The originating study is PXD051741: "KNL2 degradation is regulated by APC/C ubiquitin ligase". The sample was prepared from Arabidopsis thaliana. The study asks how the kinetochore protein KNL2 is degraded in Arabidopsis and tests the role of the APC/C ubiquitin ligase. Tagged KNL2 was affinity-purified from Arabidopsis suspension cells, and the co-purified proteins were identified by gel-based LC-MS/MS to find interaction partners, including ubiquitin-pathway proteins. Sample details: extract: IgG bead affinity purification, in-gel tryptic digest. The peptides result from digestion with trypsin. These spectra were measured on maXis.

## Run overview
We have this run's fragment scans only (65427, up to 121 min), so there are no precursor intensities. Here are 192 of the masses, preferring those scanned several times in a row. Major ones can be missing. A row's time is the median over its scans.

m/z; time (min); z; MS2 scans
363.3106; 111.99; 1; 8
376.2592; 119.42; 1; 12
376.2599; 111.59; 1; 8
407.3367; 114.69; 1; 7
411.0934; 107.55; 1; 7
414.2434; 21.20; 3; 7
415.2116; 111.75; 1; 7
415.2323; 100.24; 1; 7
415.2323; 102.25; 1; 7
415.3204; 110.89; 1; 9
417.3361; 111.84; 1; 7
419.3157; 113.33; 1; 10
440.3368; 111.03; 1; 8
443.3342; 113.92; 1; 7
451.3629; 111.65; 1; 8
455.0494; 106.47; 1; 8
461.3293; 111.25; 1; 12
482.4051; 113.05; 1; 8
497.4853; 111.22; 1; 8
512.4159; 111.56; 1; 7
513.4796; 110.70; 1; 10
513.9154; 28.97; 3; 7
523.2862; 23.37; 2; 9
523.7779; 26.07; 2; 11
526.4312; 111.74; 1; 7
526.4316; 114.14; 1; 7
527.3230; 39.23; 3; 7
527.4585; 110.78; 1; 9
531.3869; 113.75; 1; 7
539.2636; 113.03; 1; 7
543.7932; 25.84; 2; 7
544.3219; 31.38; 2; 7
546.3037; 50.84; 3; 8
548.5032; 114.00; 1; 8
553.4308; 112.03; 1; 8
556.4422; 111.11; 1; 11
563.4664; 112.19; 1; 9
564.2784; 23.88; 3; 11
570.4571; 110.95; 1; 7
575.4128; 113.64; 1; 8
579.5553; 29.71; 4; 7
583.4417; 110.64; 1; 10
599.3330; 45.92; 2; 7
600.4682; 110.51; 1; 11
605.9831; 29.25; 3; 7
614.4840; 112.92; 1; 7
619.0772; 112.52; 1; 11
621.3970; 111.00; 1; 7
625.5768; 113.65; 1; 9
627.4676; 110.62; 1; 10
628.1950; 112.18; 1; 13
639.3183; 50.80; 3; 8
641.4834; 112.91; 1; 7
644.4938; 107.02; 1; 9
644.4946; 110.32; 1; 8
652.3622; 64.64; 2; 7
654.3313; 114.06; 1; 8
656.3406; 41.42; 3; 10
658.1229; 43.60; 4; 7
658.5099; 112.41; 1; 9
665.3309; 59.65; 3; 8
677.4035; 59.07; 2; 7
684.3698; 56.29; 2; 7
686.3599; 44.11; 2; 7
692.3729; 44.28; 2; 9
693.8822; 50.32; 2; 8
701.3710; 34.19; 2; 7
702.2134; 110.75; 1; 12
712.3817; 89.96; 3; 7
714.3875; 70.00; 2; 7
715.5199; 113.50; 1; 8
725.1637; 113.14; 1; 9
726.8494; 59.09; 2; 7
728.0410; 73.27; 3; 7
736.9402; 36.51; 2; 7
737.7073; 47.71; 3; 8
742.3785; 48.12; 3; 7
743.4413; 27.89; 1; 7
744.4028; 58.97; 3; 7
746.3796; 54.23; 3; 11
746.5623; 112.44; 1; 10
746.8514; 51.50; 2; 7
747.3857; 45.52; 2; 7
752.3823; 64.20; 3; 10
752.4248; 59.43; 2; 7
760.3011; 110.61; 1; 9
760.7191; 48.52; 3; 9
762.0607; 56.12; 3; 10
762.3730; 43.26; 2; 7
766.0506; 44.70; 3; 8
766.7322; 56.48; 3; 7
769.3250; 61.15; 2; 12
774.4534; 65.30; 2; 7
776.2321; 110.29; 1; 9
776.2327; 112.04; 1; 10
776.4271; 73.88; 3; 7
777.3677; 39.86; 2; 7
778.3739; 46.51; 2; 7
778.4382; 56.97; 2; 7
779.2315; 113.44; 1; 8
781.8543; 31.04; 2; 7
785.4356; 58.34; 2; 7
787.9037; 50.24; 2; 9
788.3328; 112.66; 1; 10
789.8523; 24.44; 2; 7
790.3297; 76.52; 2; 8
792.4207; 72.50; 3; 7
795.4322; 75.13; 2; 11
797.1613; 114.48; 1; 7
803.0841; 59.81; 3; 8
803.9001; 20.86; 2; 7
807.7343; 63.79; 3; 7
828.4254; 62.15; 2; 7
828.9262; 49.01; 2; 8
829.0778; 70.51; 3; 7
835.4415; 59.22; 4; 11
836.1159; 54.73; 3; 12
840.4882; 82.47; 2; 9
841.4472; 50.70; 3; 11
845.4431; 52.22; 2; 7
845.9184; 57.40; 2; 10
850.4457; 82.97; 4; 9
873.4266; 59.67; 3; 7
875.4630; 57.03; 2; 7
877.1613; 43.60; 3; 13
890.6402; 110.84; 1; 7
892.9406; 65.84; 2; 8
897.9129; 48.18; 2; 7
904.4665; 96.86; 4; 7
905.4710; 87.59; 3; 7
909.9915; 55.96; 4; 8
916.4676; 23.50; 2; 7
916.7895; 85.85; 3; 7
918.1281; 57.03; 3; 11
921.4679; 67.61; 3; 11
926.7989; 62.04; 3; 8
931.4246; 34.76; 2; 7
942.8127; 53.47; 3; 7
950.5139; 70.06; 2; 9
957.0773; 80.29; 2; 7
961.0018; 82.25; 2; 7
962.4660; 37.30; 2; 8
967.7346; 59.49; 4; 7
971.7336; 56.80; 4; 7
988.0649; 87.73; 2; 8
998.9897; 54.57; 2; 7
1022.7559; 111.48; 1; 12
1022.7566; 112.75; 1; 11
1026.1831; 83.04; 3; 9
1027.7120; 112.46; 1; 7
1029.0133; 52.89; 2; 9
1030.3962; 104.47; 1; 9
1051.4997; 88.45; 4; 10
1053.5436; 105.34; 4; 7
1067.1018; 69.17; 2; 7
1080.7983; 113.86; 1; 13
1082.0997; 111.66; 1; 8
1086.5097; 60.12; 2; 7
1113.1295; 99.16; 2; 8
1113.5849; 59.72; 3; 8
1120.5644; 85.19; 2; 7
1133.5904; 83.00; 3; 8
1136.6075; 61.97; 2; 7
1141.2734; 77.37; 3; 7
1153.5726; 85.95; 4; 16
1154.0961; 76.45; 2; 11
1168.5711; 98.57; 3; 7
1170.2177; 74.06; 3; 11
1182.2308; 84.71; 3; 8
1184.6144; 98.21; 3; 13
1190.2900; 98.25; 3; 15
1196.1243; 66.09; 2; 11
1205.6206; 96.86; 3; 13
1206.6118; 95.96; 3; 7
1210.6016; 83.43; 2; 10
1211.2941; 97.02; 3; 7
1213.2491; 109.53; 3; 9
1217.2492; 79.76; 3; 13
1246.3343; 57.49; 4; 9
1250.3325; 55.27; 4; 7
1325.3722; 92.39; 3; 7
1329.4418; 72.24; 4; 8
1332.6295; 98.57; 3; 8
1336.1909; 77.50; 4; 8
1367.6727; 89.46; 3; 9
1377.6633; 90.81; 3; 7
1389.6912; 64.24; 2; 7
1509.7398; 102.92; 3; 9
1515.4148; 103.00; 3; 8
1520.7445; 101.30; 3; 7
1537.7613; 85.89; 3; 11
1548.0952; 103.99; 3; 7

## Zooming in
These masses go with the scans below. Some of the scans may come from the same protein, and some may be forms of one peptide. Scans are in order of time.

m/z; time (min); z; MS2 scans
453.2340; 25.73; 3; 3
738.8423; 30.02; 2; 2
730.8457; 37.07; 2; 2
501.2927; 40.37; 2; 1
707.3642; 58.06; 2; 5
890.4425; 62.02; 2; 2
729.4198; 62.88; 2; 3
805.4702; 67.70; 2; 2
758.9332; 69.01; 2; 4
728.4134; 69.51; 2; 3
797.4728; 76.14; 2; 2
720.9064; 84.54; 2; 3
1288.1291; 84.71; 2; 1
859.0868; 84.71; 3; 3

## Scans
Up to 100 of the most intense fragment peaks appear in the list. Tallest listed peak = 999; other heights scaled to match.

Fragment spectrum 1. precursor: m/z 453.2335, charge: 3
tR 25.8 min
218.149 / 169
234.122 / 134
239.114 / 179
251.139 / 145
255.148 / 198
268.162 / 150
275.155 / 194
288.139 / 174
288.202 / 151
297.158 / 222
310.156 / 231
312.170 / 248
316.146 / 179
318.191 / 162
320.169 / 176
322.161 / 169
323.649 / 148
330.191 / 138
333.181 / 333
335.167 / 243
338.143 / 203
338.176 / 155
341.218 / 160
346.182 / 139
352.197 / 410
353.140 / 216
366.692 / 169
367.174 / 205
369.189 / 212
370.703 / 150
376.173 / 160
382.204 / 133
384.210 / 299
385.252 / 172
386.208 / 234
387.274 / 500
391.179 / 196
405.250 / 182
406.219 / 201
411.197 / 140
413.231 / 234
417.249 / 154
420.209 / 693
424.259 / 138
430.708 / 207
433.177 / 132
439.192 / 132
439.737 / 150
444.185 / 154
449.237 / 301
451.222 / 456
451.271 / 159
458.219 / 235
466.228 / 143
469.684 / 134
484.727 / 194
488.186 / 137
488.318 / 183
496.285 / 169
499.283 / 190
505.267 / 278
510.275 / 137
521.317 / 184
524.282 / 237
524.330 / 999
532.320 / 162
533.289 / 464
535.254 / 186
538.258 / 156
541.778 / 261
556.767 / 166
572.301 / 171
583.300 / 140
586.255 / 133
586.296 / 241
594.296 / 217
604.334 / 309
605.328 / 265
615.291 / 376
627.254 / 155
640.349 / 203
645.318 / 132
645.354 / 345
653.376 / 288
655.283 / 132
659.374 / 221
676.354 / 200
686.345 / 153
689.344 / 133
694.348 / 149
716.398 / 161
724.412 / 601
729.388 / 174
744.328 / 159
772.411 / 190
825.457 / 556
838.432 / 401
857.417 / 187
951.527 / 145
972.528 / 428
Peak identities:
y2 +IR: 288.202
y3 +V: 387.274
y4 +H: 524.330
y5 +E: 653.376
y6 +A: 724.412
y7 +T: 825.457
y7(2+): 413.231
y8 +F: 972.528
y5-H2O(2+): 318.191
Putative IDs:
1. AEGQFTAEHVIR, probability 99%
Protein: DExH-box ATP-dependent RNA helicase DExH10 (HEN2, Q9ZVW2)

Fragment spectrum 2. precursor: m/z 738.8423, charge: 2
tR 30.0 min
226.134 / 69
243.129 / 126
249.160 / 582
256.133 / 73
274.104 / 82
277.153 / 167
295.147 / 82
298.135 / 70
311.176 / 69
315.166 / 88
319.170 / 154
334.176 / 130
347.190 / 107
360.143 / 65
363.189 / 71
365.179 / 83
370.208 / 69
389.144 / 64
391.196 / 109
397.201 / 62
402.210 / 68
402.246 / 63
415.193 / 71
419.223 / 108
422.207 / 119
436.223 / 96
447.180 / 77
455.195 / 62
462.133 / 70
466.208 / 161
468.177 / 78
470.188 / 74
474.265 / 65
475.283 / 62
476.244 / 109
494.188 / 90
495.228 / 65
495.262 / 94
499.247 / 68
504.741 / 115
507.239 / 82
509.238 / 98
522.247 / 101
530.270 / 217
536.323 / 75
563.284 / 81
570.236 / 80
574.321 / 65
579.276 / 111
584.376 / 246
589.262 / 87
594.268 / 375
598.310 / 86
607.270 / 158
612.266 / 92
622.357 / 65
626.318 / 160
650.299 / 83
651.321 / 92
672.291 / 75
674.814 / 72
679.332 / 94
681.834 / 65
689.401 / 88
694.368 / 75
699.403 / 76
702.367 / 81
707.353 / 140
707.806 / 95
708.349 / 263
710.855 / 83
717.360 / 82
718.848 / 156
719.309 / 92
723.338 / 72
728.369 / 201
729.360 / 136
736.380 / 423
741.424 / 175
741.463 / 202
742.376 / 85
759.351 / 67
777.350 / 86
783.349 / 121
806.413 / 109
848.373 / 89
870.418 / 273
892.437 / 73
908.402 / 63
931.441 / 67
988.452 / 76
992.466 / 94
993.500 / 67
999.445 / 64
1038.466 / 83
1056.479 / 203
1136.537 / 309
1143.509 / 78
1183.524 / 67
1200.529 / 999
Peak identities:
y3 +SGR: 319.170
y4 +M[+15.9949]: 466.208
y5 +Q: 594.268
y6 +I: 707.353
y7 +Y: 870.418
y8 +E: 999.445
y9 +G: 1056.479
y10 +S: 1143.509
y11 +G: 1200.529
b2 +YI: 277.153
b3 +G: 334.176
b6 +SGE: 607.270
y4-CH4SO: 402.210
y5-CH4SO: 530.270
y7-CH4SO: 806.413
y9-H2O: 1038.466
y11-CH4SO: 1136.537
y11-NH3: 1183.524
b6-H2O: 589.262
a2: 249.160
a6: 579.276
int. SGE: 274.104
int. IGSG: 315.166
Putative IDs:
1. YIGSGEYIQM[+15.9949]SGR, probability 99%
Protein: DExH-box ATP-dependent RNA helicase DExH10 (HEN2, Q9ZVW2)

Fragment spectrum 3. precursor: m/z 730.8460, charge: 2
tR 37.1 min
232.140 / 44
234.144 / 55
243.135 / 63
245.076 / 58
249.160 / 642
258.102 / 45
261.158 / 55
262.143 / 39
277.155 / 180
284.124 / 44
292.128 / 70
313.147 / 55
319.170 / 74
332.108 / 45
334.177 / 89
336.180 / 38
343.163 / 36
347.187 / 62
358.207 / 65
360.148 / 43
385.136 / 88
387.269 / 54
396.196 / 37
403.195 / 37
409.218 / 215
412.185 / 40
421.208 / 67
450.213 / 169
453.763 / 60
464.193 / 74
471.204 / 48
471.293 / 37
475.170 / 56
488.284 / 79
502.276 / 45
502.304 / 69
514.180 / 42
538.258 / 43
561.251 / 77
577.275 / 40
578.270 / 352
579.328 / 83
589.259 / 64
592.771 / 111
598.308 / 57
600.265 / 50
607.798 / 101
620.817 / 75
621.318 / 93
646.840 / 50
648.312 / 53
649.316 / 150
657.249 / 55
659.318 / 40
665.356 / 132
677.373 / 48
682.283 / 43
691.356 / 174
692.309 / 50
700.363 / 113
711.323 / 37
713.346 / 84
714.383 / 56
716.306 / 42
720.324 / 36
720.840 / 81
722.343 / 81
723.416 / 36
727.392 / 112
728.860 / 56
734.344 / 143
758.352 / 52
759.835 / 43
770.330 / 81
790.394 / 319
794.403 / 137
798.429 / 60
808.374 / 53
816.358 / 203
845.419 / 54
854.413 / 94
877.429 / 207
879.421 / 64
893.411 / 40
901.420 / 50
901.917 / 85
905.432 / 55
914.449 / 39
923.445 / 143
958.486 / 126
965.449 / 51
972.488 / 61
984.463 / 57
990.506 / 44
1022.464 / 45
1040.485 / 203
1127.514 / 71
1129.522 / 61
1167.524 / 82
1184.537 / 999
Against scan 2, this peptide measures about 15.99 Da lighter. Shared peaks include that scan's b2, b3 and y3. Moved by the same mass: scan 2's y4 to 450.213, y5 to 578.270, y6 to 691.356, y7 to 854.413, y9 to 1040.485.
Peak identities:
y2 +GR: 232.140
y3 +S: 319.170
y4 +M: 450.213
y5 +Q: 578.270
y6 +I: 691.356
y7 +Y: 854.413
y9 +GE: 1040.485
y10 +S: 1127.514
y11 +G: 1184.537
y11(2+): 592.771
y12(2+) +I: 649.316
b2 +YI: 277.155
b3 +G: 334.177
b4 +S: 421.208
b7 +GEY: 770.330
y5-NH3: 561.251
y8-H2O: 965.449
y9-H2O: 1022.464
y11-NH3: 1167.524
b4-H2O: 403.195
b6-H2O: 589.259
a2: 249.160
Putative IDs:
1. YIGSGEYIQMSGR, probability 99%
Protein: DExH-box ATP-dependent RNA helicase DExH10 (HEN2, Q9ZVW2)

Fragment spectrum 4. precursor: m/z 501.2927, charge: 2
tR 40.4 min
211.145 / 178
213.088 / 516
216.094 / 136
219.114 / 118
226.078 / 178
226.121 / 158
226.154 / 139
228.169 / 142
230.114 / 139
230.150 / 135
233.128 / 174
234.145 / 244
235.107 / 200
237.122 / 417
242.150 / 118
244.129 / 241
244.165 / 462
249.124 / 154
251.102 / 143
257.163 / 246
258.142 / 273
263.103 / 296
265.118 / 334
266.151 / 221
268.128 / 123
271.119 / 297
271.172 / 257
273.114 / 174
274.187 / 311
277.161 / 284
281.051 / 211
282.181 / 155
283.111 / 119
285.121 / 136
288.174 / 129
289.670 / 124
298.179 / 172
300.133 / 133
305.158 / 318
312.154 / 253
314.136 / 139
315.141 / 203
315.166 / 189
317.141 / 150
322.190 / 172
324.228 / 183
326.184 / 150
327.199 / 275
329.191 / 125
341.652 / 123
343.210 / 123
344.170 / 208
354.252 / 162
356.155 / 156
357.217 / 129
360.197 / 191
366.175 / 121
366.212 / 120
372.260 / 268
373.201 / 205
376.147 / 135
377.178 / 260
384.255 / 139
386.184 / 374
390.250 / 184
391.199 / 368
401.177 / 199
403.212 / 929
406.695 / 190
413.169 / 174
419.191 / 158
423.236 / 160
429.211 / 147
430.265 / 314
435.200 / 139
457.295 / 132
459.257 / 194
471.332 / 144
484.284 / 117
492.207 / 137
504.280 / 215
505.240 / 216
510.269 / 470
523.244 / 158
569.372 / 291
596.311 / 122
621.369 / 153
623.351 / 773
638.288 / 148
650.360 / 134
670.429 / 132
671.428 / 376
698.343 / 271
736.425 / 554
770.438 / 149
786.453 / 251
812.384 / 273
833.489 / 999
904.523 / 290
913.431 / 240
Peak identities:
y2 +FR: 322.190
y3 +T: 423.236
y4 +S: 510.269
y5 +L: 623.351
y6 +L: 736.425
y7 +P: 833.489
y8 +A: 904.523
b3 +PAP: 266.151
y2-NH3: 305.158
Putative IDs:
1. PAPLLSTFR, probability 99%
Protein: DExH-box ATP-dependent RNA helicase DExH10 (HEN2, Q9ZVW2)

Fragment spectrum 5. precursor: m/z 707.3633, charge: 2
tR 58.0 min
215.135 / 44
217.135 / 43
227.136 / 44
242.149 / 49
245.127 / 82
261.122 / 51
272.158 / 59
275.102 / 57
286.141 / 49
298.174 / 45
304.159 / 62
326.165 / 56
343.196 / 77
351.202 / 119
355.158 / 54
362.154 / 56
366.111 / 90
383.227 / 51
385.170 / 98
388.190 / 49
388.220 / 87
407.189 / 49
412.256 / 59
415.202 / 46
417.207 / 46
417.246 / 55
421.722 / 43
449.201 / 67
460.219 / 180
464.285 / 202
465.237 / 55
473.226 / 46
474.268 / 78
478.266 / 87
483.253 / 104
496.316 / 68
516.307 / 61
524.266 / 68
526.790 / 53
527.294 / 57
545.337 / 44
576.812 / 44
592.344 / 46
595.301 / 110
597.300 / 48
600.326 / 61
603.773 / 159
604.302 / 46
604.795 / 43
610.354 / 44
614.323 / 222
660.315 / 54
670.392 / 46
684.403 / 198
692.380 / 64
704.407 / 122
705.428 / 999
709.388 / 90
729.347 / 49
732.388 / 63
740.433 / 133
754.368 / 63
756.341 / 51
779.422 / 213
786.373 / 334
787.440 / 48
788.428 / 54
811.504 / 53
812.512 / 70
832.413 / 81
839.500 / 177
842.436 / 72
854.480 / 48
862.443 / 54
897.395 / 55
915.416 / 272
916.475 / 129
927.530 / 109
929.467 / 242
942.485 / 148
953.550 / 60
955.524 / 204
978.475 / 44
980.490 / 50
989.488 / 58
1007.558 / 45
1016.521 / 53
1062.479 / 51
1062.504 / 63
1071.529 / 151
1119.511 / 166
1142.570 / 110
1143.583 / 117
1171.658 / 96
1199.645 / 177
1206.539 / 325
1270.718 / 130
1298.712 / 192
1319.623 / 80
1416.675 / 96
Peak identities:
y4: 524.266
y5 +A: 595.301
y7 +AI: 779.422
y8 +Y: 942.485
y9 +E: 1071.529
y10 +A: 1142.570
b3 +TAV: 272.158
b4 +A: 343.196
y10 iso1: 1143.583
Putative IDs:
1. TAVAEYAIAMAFR, probability 90%
Protein: DExH-box ATP-dependent RNA helicase DExH10 (HEN2, Q9ZVW2)

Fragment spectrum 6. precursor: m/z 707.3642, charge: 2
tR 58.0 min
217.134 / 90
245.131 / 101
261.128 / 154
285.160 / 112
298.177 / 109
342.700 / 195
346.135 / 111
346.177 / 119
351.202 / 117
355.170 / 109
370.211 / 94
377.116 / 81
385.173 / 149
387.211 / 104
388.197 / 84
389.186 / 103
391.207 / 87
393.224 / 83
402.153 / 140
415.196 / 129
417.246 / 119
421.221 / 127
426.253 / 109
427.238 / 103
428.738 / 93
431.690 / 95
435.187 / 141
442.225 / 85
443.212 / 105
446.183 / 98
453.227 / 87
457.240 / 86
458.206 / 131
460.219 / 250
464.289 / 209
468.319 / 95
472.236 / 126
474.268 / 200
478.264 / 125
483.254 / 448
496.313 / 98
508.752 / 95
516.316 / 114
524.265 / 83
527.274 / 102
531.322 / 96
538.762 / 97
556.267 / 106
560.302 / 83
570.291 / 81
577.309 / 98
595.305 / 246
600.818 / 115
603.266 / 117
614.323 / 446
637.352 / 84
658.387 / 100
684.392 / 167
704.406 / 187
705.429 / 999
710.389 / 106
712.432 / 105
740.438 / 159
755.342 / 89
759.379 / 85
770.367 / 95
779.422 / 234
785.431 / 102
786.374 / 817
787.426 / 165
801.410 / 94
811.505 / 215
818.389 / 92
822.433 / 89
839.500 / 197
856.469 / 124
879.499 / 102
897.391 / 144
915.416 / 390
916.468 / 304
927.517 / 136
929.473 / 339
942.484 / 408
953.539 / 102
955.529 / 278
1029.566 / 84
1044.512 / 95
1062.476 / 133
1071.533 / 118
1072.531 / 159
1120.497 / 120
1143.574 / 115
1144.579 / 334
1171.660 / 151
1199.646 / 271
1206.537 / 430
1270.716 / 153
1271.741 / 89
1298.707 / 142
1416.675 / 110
Same precursor as scan 5 and at about the same time. Recurring here: that scan's y4, y5, y7, y8 and y9.
Peak identities:
y3 +AFR: 393.224
y4 +M: 524.265
y5 +A: 595.305
y7 +AI: 779.422
y8 +Y: 942.484
y9 +E: 1071.533
b5: 472.236
b8-H2O: 801.410
Putative IDs:
1. TAVAEYAIAMAFR, probability 90%
Protein: DExH-box ATP-dependent RNA helicase DExH10 (HEN2, Q9ZVW2)

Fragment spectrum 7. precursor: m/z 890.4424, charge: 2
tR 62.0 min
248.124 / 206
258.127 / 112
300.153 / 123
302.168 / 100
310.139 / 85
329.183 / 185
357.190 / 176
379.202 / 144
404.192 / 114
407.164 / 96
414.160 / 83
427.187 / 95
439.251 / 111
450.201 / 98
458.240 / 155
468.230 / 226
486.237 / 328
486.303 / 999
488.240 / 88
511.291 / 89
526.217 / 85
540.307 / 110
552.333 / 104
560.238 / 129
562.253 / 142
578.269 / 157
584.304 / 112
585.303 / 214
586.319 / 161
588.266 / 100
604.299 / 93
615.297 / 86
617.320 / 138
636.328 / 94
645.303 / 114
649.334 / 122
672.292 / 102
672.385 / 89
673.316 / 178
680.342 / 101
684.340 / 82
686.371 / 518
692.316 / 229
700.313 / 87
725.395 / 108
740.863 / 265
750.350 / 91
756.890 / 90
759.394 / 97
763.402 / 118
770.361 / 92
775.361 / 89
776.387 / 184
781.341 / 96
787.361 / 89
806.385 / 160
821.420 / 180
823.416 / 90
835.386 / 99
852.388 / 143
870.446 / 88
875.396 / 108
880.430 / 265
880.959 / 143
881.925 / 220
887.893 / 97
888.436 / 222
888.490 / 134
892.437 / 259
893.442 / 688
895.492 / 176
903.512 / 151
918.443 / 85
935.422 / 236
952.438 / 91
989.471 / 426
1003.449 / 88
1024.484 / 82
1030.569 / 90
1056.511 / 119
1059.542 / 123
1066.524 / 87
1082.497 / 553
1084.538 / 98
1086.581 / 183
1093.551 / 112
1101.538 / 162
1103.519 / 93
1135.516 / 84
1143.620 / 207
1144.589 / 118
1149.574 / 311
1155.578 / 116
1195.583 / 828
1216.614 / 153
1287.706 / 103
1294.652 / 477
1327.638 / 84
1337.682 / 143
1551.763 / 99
Peak identities:
y4: 578.269
y7 +DEI: 935.422
y8 +F: 1082.497
y9 +I: 1195.583
y10 +V: 1294.652
y11(2+) +W: 740.863
y12 +A: 1551.763
y12(2+): 776.387
b3 +EVA: 300.153
b4 +W: 486.237
b5 +V: 585.303
b4-H2O: 468.230
a4: 458.240
prec-NH3(2+): 881.925
int. VAW: 357.190
Putative IDs:
1. EVAWVIFDEIHYMK, probability 98%
Protein: DExH-box ATP-dependent RNA helicase DExH10 (HEN2, Q9ZVW2)

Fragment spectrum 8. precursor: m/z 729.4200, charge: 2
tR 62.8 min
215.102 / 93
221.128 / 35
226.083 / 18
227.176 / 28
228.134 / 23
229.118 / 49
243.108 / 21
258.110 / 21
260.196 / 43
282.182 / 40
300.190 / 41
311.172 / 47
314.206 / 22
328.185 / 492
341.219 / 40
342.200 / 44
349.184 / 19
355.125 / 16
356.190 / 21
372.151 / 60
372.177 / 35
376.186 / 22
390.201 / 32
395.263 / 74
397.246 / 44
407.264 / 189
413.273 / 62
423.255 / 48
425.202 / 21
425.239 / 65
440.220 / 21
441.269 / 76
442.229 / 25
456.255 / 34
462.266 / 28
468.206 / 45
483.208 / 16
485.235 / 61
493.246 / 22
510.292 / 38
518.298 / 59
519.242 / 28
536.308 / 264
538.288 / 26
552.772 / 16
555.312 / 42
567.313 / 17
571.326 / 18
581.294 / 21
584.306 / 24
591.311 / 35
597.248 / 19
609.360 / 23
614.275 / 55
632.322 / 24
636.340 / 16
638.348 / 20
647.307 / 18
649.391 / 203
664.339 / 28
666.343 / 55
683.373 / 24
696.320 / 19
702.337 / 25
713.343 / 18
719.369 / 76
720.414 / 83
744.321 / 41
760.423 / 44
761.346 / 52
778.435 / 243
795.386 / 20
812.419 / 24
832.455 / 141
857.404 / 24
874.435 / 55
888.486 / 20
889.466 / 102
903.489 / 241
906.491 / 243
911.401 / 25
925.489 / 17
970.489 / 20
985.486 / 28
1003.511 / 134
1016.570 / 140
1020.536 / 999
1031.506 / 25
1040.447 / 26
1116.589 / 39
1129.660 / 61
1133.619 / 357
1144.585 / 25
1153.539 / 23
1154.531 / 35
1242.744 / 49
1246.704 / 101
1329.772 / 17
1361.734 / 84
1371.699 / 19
Peak identities:
y3 +SSR: 349.184
y4 +L: 462.266
y5 +E: 591.311
y6 +Q: 719.369
y7 +L: 832.455
y8 +A: 903.489
y9 +L: 1016.570
y10 +L: 1129.660
y11 +I: 1242.744
y12 +S: 1329.772
y6-NH3: 702.337
b3-H2O: 311.172
b4-NH3: 425.239
b6-NH3: 609.360
prec-H2O(2+): 720.414
Putative IDs:
1. QSILLALQELSSR, probability 99%
Protein: DExH-box ATP-dependent RNA helicase DExH10 (HEN2, Q9ZVW2)

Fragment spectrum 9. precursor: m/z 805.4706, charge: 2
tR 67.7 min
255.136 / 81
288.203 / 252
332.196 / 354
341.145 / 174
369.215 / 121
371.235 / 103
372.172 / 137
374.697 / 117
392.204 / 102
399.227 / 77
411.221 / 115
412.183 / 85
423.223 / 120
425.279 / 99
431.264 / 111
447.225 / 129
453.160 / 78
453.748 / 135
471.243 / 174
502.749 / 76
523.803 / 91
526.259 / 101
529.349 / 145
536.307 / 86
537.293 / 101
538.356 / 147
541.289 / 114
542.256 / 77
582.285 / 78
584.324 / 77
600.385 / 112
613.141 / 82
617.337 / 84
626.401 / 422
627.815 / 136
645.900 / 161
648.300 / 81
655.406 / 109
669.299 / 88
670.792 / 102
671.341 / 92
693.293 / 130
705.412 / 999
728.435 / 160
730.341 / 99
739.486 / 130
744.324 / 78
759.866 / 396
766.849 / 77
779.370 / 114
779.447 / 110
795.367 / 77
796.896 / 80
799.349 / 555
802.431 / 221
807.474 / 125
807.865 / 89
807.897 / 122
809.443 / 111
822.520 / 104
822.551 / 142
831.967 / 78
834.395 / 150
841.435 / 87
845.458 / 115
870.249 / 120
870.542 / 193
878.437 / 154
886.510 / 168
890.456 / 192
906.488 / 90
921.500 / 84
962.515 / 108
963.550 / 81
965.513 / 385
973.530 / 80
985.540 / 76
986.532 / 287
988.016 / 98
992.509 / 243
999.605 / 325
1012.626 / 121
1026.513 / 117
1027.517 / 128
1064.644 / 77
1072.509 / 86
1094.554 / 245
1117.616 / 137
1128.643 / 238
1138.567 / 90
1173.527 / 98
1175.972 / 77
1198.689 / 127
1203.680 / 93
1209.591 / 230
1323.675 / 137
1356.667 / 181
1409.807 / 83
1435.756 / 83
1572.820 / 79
Peak identities:
y4: 529.349
y5 +P: 626.401
y6 +L: 739.486
y7 +M[+15.9949]: 886.510
y8 +L: 999.605
y9 +E: 1128.643
y12 +PAI: 1409.807
y12(2+): 705.412
b4: 369.215
y3-NH3: 399.227
y7-CH4SO: 822.520
y9-CH4SO: 1064.644
Putative IDs:
1. SLPAIELM[+15.9949]LPLLQR, probability 99%
Protein: DExH-box ATP-dependent RNA helicase DExH10 (HEN2, Q9ZVW2)

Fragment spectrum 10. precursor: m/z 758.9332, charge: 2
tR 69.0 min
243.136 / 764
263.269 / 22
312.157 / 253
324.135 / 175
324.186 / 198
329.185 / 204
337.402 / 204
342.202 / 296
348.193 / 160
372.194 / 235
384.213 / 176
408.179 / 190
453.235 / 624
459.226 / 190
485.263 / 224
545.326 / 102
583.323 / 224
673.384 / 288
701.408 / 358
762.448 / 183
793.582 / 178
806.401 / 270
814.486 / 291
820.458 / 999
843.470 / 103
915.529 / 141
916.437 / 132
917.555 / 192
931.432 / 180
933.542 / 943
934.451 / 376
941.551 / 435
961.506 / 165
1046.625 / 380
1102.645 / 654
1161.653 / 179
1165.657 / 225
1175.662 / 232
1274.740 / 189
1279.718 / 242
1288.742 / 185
Peak identities:
y5: 545.326
y6 +Q: 673.384
y7 +F: 820.458
y8 +L: 933.542
y9 +L: 1046.625
y10 +E: 1175.662
y11 +V: 1274.740
b2 +EL: 243.136
b3 +V: 342.202
y8-H2O: 915.529
b3-H2O: 324.186
b4-H2O: 453.235
Putative IDs:
1. ELVELLFQEGLVK, probability 99%
Protein: DExH-box ATP-dependent RNA helicase DExH10 (HEN2, Q9ZVW2)

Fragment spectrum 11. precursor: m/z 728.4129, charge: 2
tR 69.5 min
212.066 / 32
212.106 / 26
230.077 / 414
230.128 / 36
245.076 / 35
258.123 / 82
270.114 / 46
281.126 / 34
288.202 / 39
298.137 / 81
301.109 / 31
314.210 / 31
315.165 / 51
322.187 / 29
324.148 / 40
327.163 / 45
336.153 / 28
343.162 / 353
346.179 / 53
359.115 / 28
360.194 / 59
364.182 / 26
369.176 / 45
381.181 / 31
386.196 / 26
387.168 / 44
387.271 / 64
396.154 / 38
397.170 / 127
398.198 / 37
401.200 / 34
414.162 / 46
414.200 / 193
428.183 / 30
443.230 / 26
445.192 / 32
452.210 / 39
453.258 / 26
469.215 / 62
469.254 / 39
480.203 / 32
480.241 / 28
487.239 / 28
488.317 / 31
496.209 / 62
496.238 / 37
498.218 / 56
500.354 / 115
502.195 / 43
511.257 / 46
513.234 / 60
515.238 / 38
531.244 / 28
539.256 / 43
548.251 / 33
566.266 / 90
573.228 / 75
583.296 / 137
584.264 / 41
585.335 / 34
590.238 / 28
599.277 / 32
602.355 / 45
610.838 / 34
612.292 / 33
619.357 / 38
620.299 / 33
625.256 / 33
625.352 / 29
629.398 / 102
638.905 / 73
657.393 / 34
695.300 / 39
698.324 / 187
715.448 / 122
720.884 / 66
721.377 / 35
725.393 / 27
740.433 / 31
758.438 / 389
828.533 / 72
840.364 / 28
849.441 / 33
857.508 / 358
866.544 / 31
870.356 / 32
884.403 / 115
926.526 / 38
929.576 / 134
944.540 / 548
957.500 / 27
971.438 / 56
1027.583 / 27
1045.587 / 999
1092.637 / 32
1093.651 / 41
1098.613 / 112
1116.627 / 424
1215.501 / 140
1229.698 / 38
Peak identities:
y4: 488.317
y5 +N: 602.355
y6 +L: 715.448
y7 +I: 828.533
y8 +T: 929.576
y9 +Y: 1092.637
b3 +LSY: 364.182
y5-NH3: 585.335
y10-H2O(2+): 619.357
b3-H2O: 346.179
Putative IDs:
1. LSYYTILNLLSR, probability 90%
Protein: DExH-box ATP-dependent RNA helicase DExH10 (HEN2, Q9ZVW2)

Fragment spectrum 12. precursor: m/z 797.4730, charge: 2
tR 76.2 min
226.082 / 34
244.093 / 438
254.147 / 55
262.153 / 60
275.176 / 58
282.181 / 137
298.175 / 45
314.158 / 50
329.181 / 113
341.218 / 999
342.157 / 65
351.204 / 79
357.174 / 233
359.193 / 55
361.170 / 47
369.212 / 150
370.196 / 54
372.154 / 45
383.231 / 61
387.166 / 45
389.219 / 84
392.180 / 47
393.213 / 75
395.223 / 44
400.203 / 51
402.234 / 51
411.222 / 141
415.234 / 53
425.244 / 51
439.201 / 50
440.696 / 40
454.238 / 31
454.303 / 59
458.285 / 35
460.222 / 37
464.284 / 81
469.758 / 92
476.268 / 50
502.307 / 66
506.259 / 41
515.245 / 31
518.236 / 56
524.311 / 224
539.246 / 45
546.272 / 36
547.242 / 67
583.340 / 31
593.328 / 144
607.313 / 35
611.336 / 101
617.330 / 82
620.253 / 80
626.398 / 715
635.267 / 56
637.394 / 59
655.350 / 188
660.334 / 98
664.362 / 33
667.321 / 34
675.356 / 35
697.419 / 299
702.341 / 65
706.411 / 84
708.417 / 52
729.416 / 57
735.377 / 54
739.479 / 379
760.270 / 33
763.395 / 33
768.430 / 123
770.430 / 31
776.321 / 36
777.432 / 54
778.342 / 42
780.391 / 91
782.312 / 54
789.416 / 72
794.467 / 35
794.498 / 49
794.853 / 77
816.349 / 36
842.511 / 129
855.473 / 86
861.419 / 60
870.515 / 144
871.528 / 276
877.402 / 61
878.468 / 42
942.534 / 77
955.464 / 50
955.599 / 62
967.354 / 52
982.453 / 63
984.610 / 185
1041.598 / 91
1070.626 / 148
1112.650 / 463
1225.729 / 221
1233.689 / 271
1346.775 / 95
Relative to scan 9, the neutral mass is about 16.00 Da lighter. The peaks in common include that scan's b4, y5 and y6. Moved by the same mass, divided by the ion's charge: that scan's y7 to 870.515, y9 to 1112.650, y12(2+) to 697.419.
Peak identities:
y5: 626.398
y6 +L: 739.479
y7 +M: 870.515
y9 +EL: 1112.650
y10 +I: 1225.729
y12(2+) +PA: 697.419
b3 +SLP: 298.175
b4 +A: 369.212
b6 +IE: 611.336
b8 +LM: 855.473
b4-H2O: 351.204
b5-H2O: 464.284
b6-H2O: 593.328
b7-H2O: 706.411
a4: 341.218
a6: 583.340
int. LPA: 282.181
int. PAIE: 411.222
int. PAIELM: 655.350
Putative IDs:
1. SLPAIELMLPLLQR, probability 99%
Protein: DExH-box ATP-dependent RNA helicase DExH10 (HEN2, Q9ZVW2)

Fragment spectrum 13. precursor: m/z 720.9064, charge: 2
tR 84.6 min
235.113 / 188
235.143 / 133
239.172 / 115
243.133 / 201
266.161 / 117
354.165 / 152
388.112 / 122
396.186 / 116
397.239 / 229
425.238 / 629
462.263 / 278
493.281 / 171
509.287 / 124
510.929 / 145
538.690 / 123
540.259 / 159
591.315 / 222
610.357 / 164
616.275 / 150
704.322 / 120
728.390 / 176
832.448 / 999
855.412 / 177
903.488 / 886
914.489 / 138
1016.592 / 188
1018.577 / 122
Compared with scan 8, the neutral mass is about 17.03 Da lighter. Shared peaks include scan 8's y4, y5, y7, y8 and y9.
Peak identities:
y4: 462.263
y5 +E: 591.315
y7 +LQ: 832.448
y8 +A: 903.488
y9 +L: 1016.592
b4: 425.238
int. EL: 243.133
Putative IDs:
1. [-17.0265]-QSILLALQELSSR, probability 90%
Protein: DExH-box ATP-dependent RNA helicase DExH10 (HEN2, Q9ZVW2)

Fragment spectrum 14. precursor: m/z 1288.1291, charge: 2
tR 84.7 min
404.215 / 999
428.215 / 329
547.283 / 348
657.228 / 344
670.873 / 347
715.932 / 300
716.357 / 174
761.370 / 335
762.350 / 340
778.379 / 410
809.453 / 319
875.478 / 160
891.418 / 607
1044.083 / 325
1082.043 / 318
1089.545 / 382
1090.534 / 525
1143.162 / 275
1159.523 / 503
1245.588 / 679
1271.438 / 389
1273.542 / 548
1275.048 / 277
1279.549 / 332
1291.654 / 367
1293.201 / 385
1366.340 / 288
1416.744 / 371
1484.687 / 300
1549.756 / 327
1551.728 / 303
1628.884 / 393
Peak identities:
y3 +EQK: 404.215
y6 +EEV: 761.370
y9 +SQI: 1089.545
y14: 1628.884
b10: 1159.523
Putative IDs:
1. DMNIQDTEIVDLVSQIEEVEQK, probability 60%
Protein: DExH-box ATP-dependent RNA helicase DExH10 (HEN2, Q9ZVW2), if the peptide is right

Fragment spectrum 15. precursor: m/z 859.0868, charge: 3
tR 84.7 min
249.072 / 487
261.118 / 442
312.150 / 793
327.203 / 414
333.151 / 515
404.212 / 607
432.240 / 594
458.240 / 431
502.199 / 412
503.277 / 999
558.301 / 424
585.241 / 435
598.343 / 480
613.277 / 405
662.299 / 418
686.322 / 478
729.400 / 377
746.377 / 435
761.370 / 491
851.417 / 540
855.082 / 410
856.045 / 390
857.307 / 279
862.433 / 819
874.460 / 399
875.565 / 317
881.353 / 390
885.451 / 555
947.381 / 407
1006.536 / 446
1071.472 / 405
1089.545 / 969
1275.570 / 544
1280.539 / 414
Peak identities:
y3 +EQK: 404.212
y4 +V: 503.277
y6 +EE: 761.370
y7 +I: 874.460
y9 +SQ: 1089.545
b8: 947.381
b5-NH3: 585.241
Putative IDs:
1. DMNIQDTEIVDLVSQIEEVEQK, probability 90%
Protein: DExH-box ATP-dependent RNA helicase DExH10 (HEN2, Q9ZVW2)

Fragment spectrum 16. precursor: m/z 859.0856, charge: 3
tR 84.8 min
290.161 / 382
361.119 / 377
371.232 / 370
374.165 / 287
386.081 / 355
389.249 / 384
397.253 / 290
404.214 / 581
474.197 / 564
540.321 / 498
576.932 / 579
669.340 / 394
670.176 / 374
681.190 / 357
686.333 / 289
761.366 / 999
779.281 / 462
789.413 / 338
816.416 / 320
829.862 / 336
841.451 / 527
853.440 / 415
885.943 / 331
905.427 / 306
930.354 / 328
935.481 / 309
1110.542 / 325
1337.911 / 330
Peak identities:
y3 +EQK: 404.214
y6 +EEV: 761.366
b3 +DMN: 361.119
b4 +I: 474.197
b8-NH3: 930.354
Putative IDs:
1. DMNIQDTEIVDLVSQIEEVEQK, probability 60%
Protein: DExH-box ATP-dependent RNA helicase DExH10 (HEN2, Q9ZVW2), if the peptide is right

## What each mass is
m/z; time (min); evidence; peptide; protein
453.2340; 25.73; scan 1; AEGQFTAEHVIR; HEN2
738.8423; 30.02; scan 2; YIGSGEYIQM[+15.9949]SGR; HEN2
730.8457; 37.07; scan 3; YIGSGEYIQMSGR; HEN2
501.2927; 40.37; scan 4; PAPLLSTFR; HEN2
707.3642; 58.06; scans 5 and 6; TAVAEYAIAMAFR; HEN2
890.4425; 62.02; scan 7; EVAWVIFDEIHYMK; HEN2
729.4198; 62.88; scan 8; QSILLALQELSSR; HEN2
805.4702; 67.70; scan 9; SLPAIELM[+15.9949]LPLLQR; HEN2
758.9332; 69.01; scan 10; ELVELLFQEGLVK; HEN2
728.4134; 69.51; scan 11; LSYYTILNLLSR; HEN2
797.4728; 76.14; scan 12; SLPAIELMLPLLQR; HEN2
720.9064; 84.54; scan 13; [-17.0265]-QSILLALQELSSR; HEN2
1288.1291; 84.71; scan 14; DMNIQDTEIVDLVSQIEEVEQK (uncertain); HEN2, if the peptide is right
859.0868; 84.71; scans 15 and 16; DMNIQDTEIVDLVSQIEEVEQK; HEN2

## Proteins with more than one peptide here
- Scans 1, 2, 3, 4, 5, 6, 7, 8, 9, 10, 11, 12, 13 and 15: 10 peptides of DExH-box ATP-dependent RNA helicase DExH10 (HEN2, Q9ZVW2). These scans cover residues 110-122, 187-200, 387-400, 415-427, 461-473, 506-538, 710-722 and 735-756 of its 995 residues. Scans 14 and 16 may belong here too.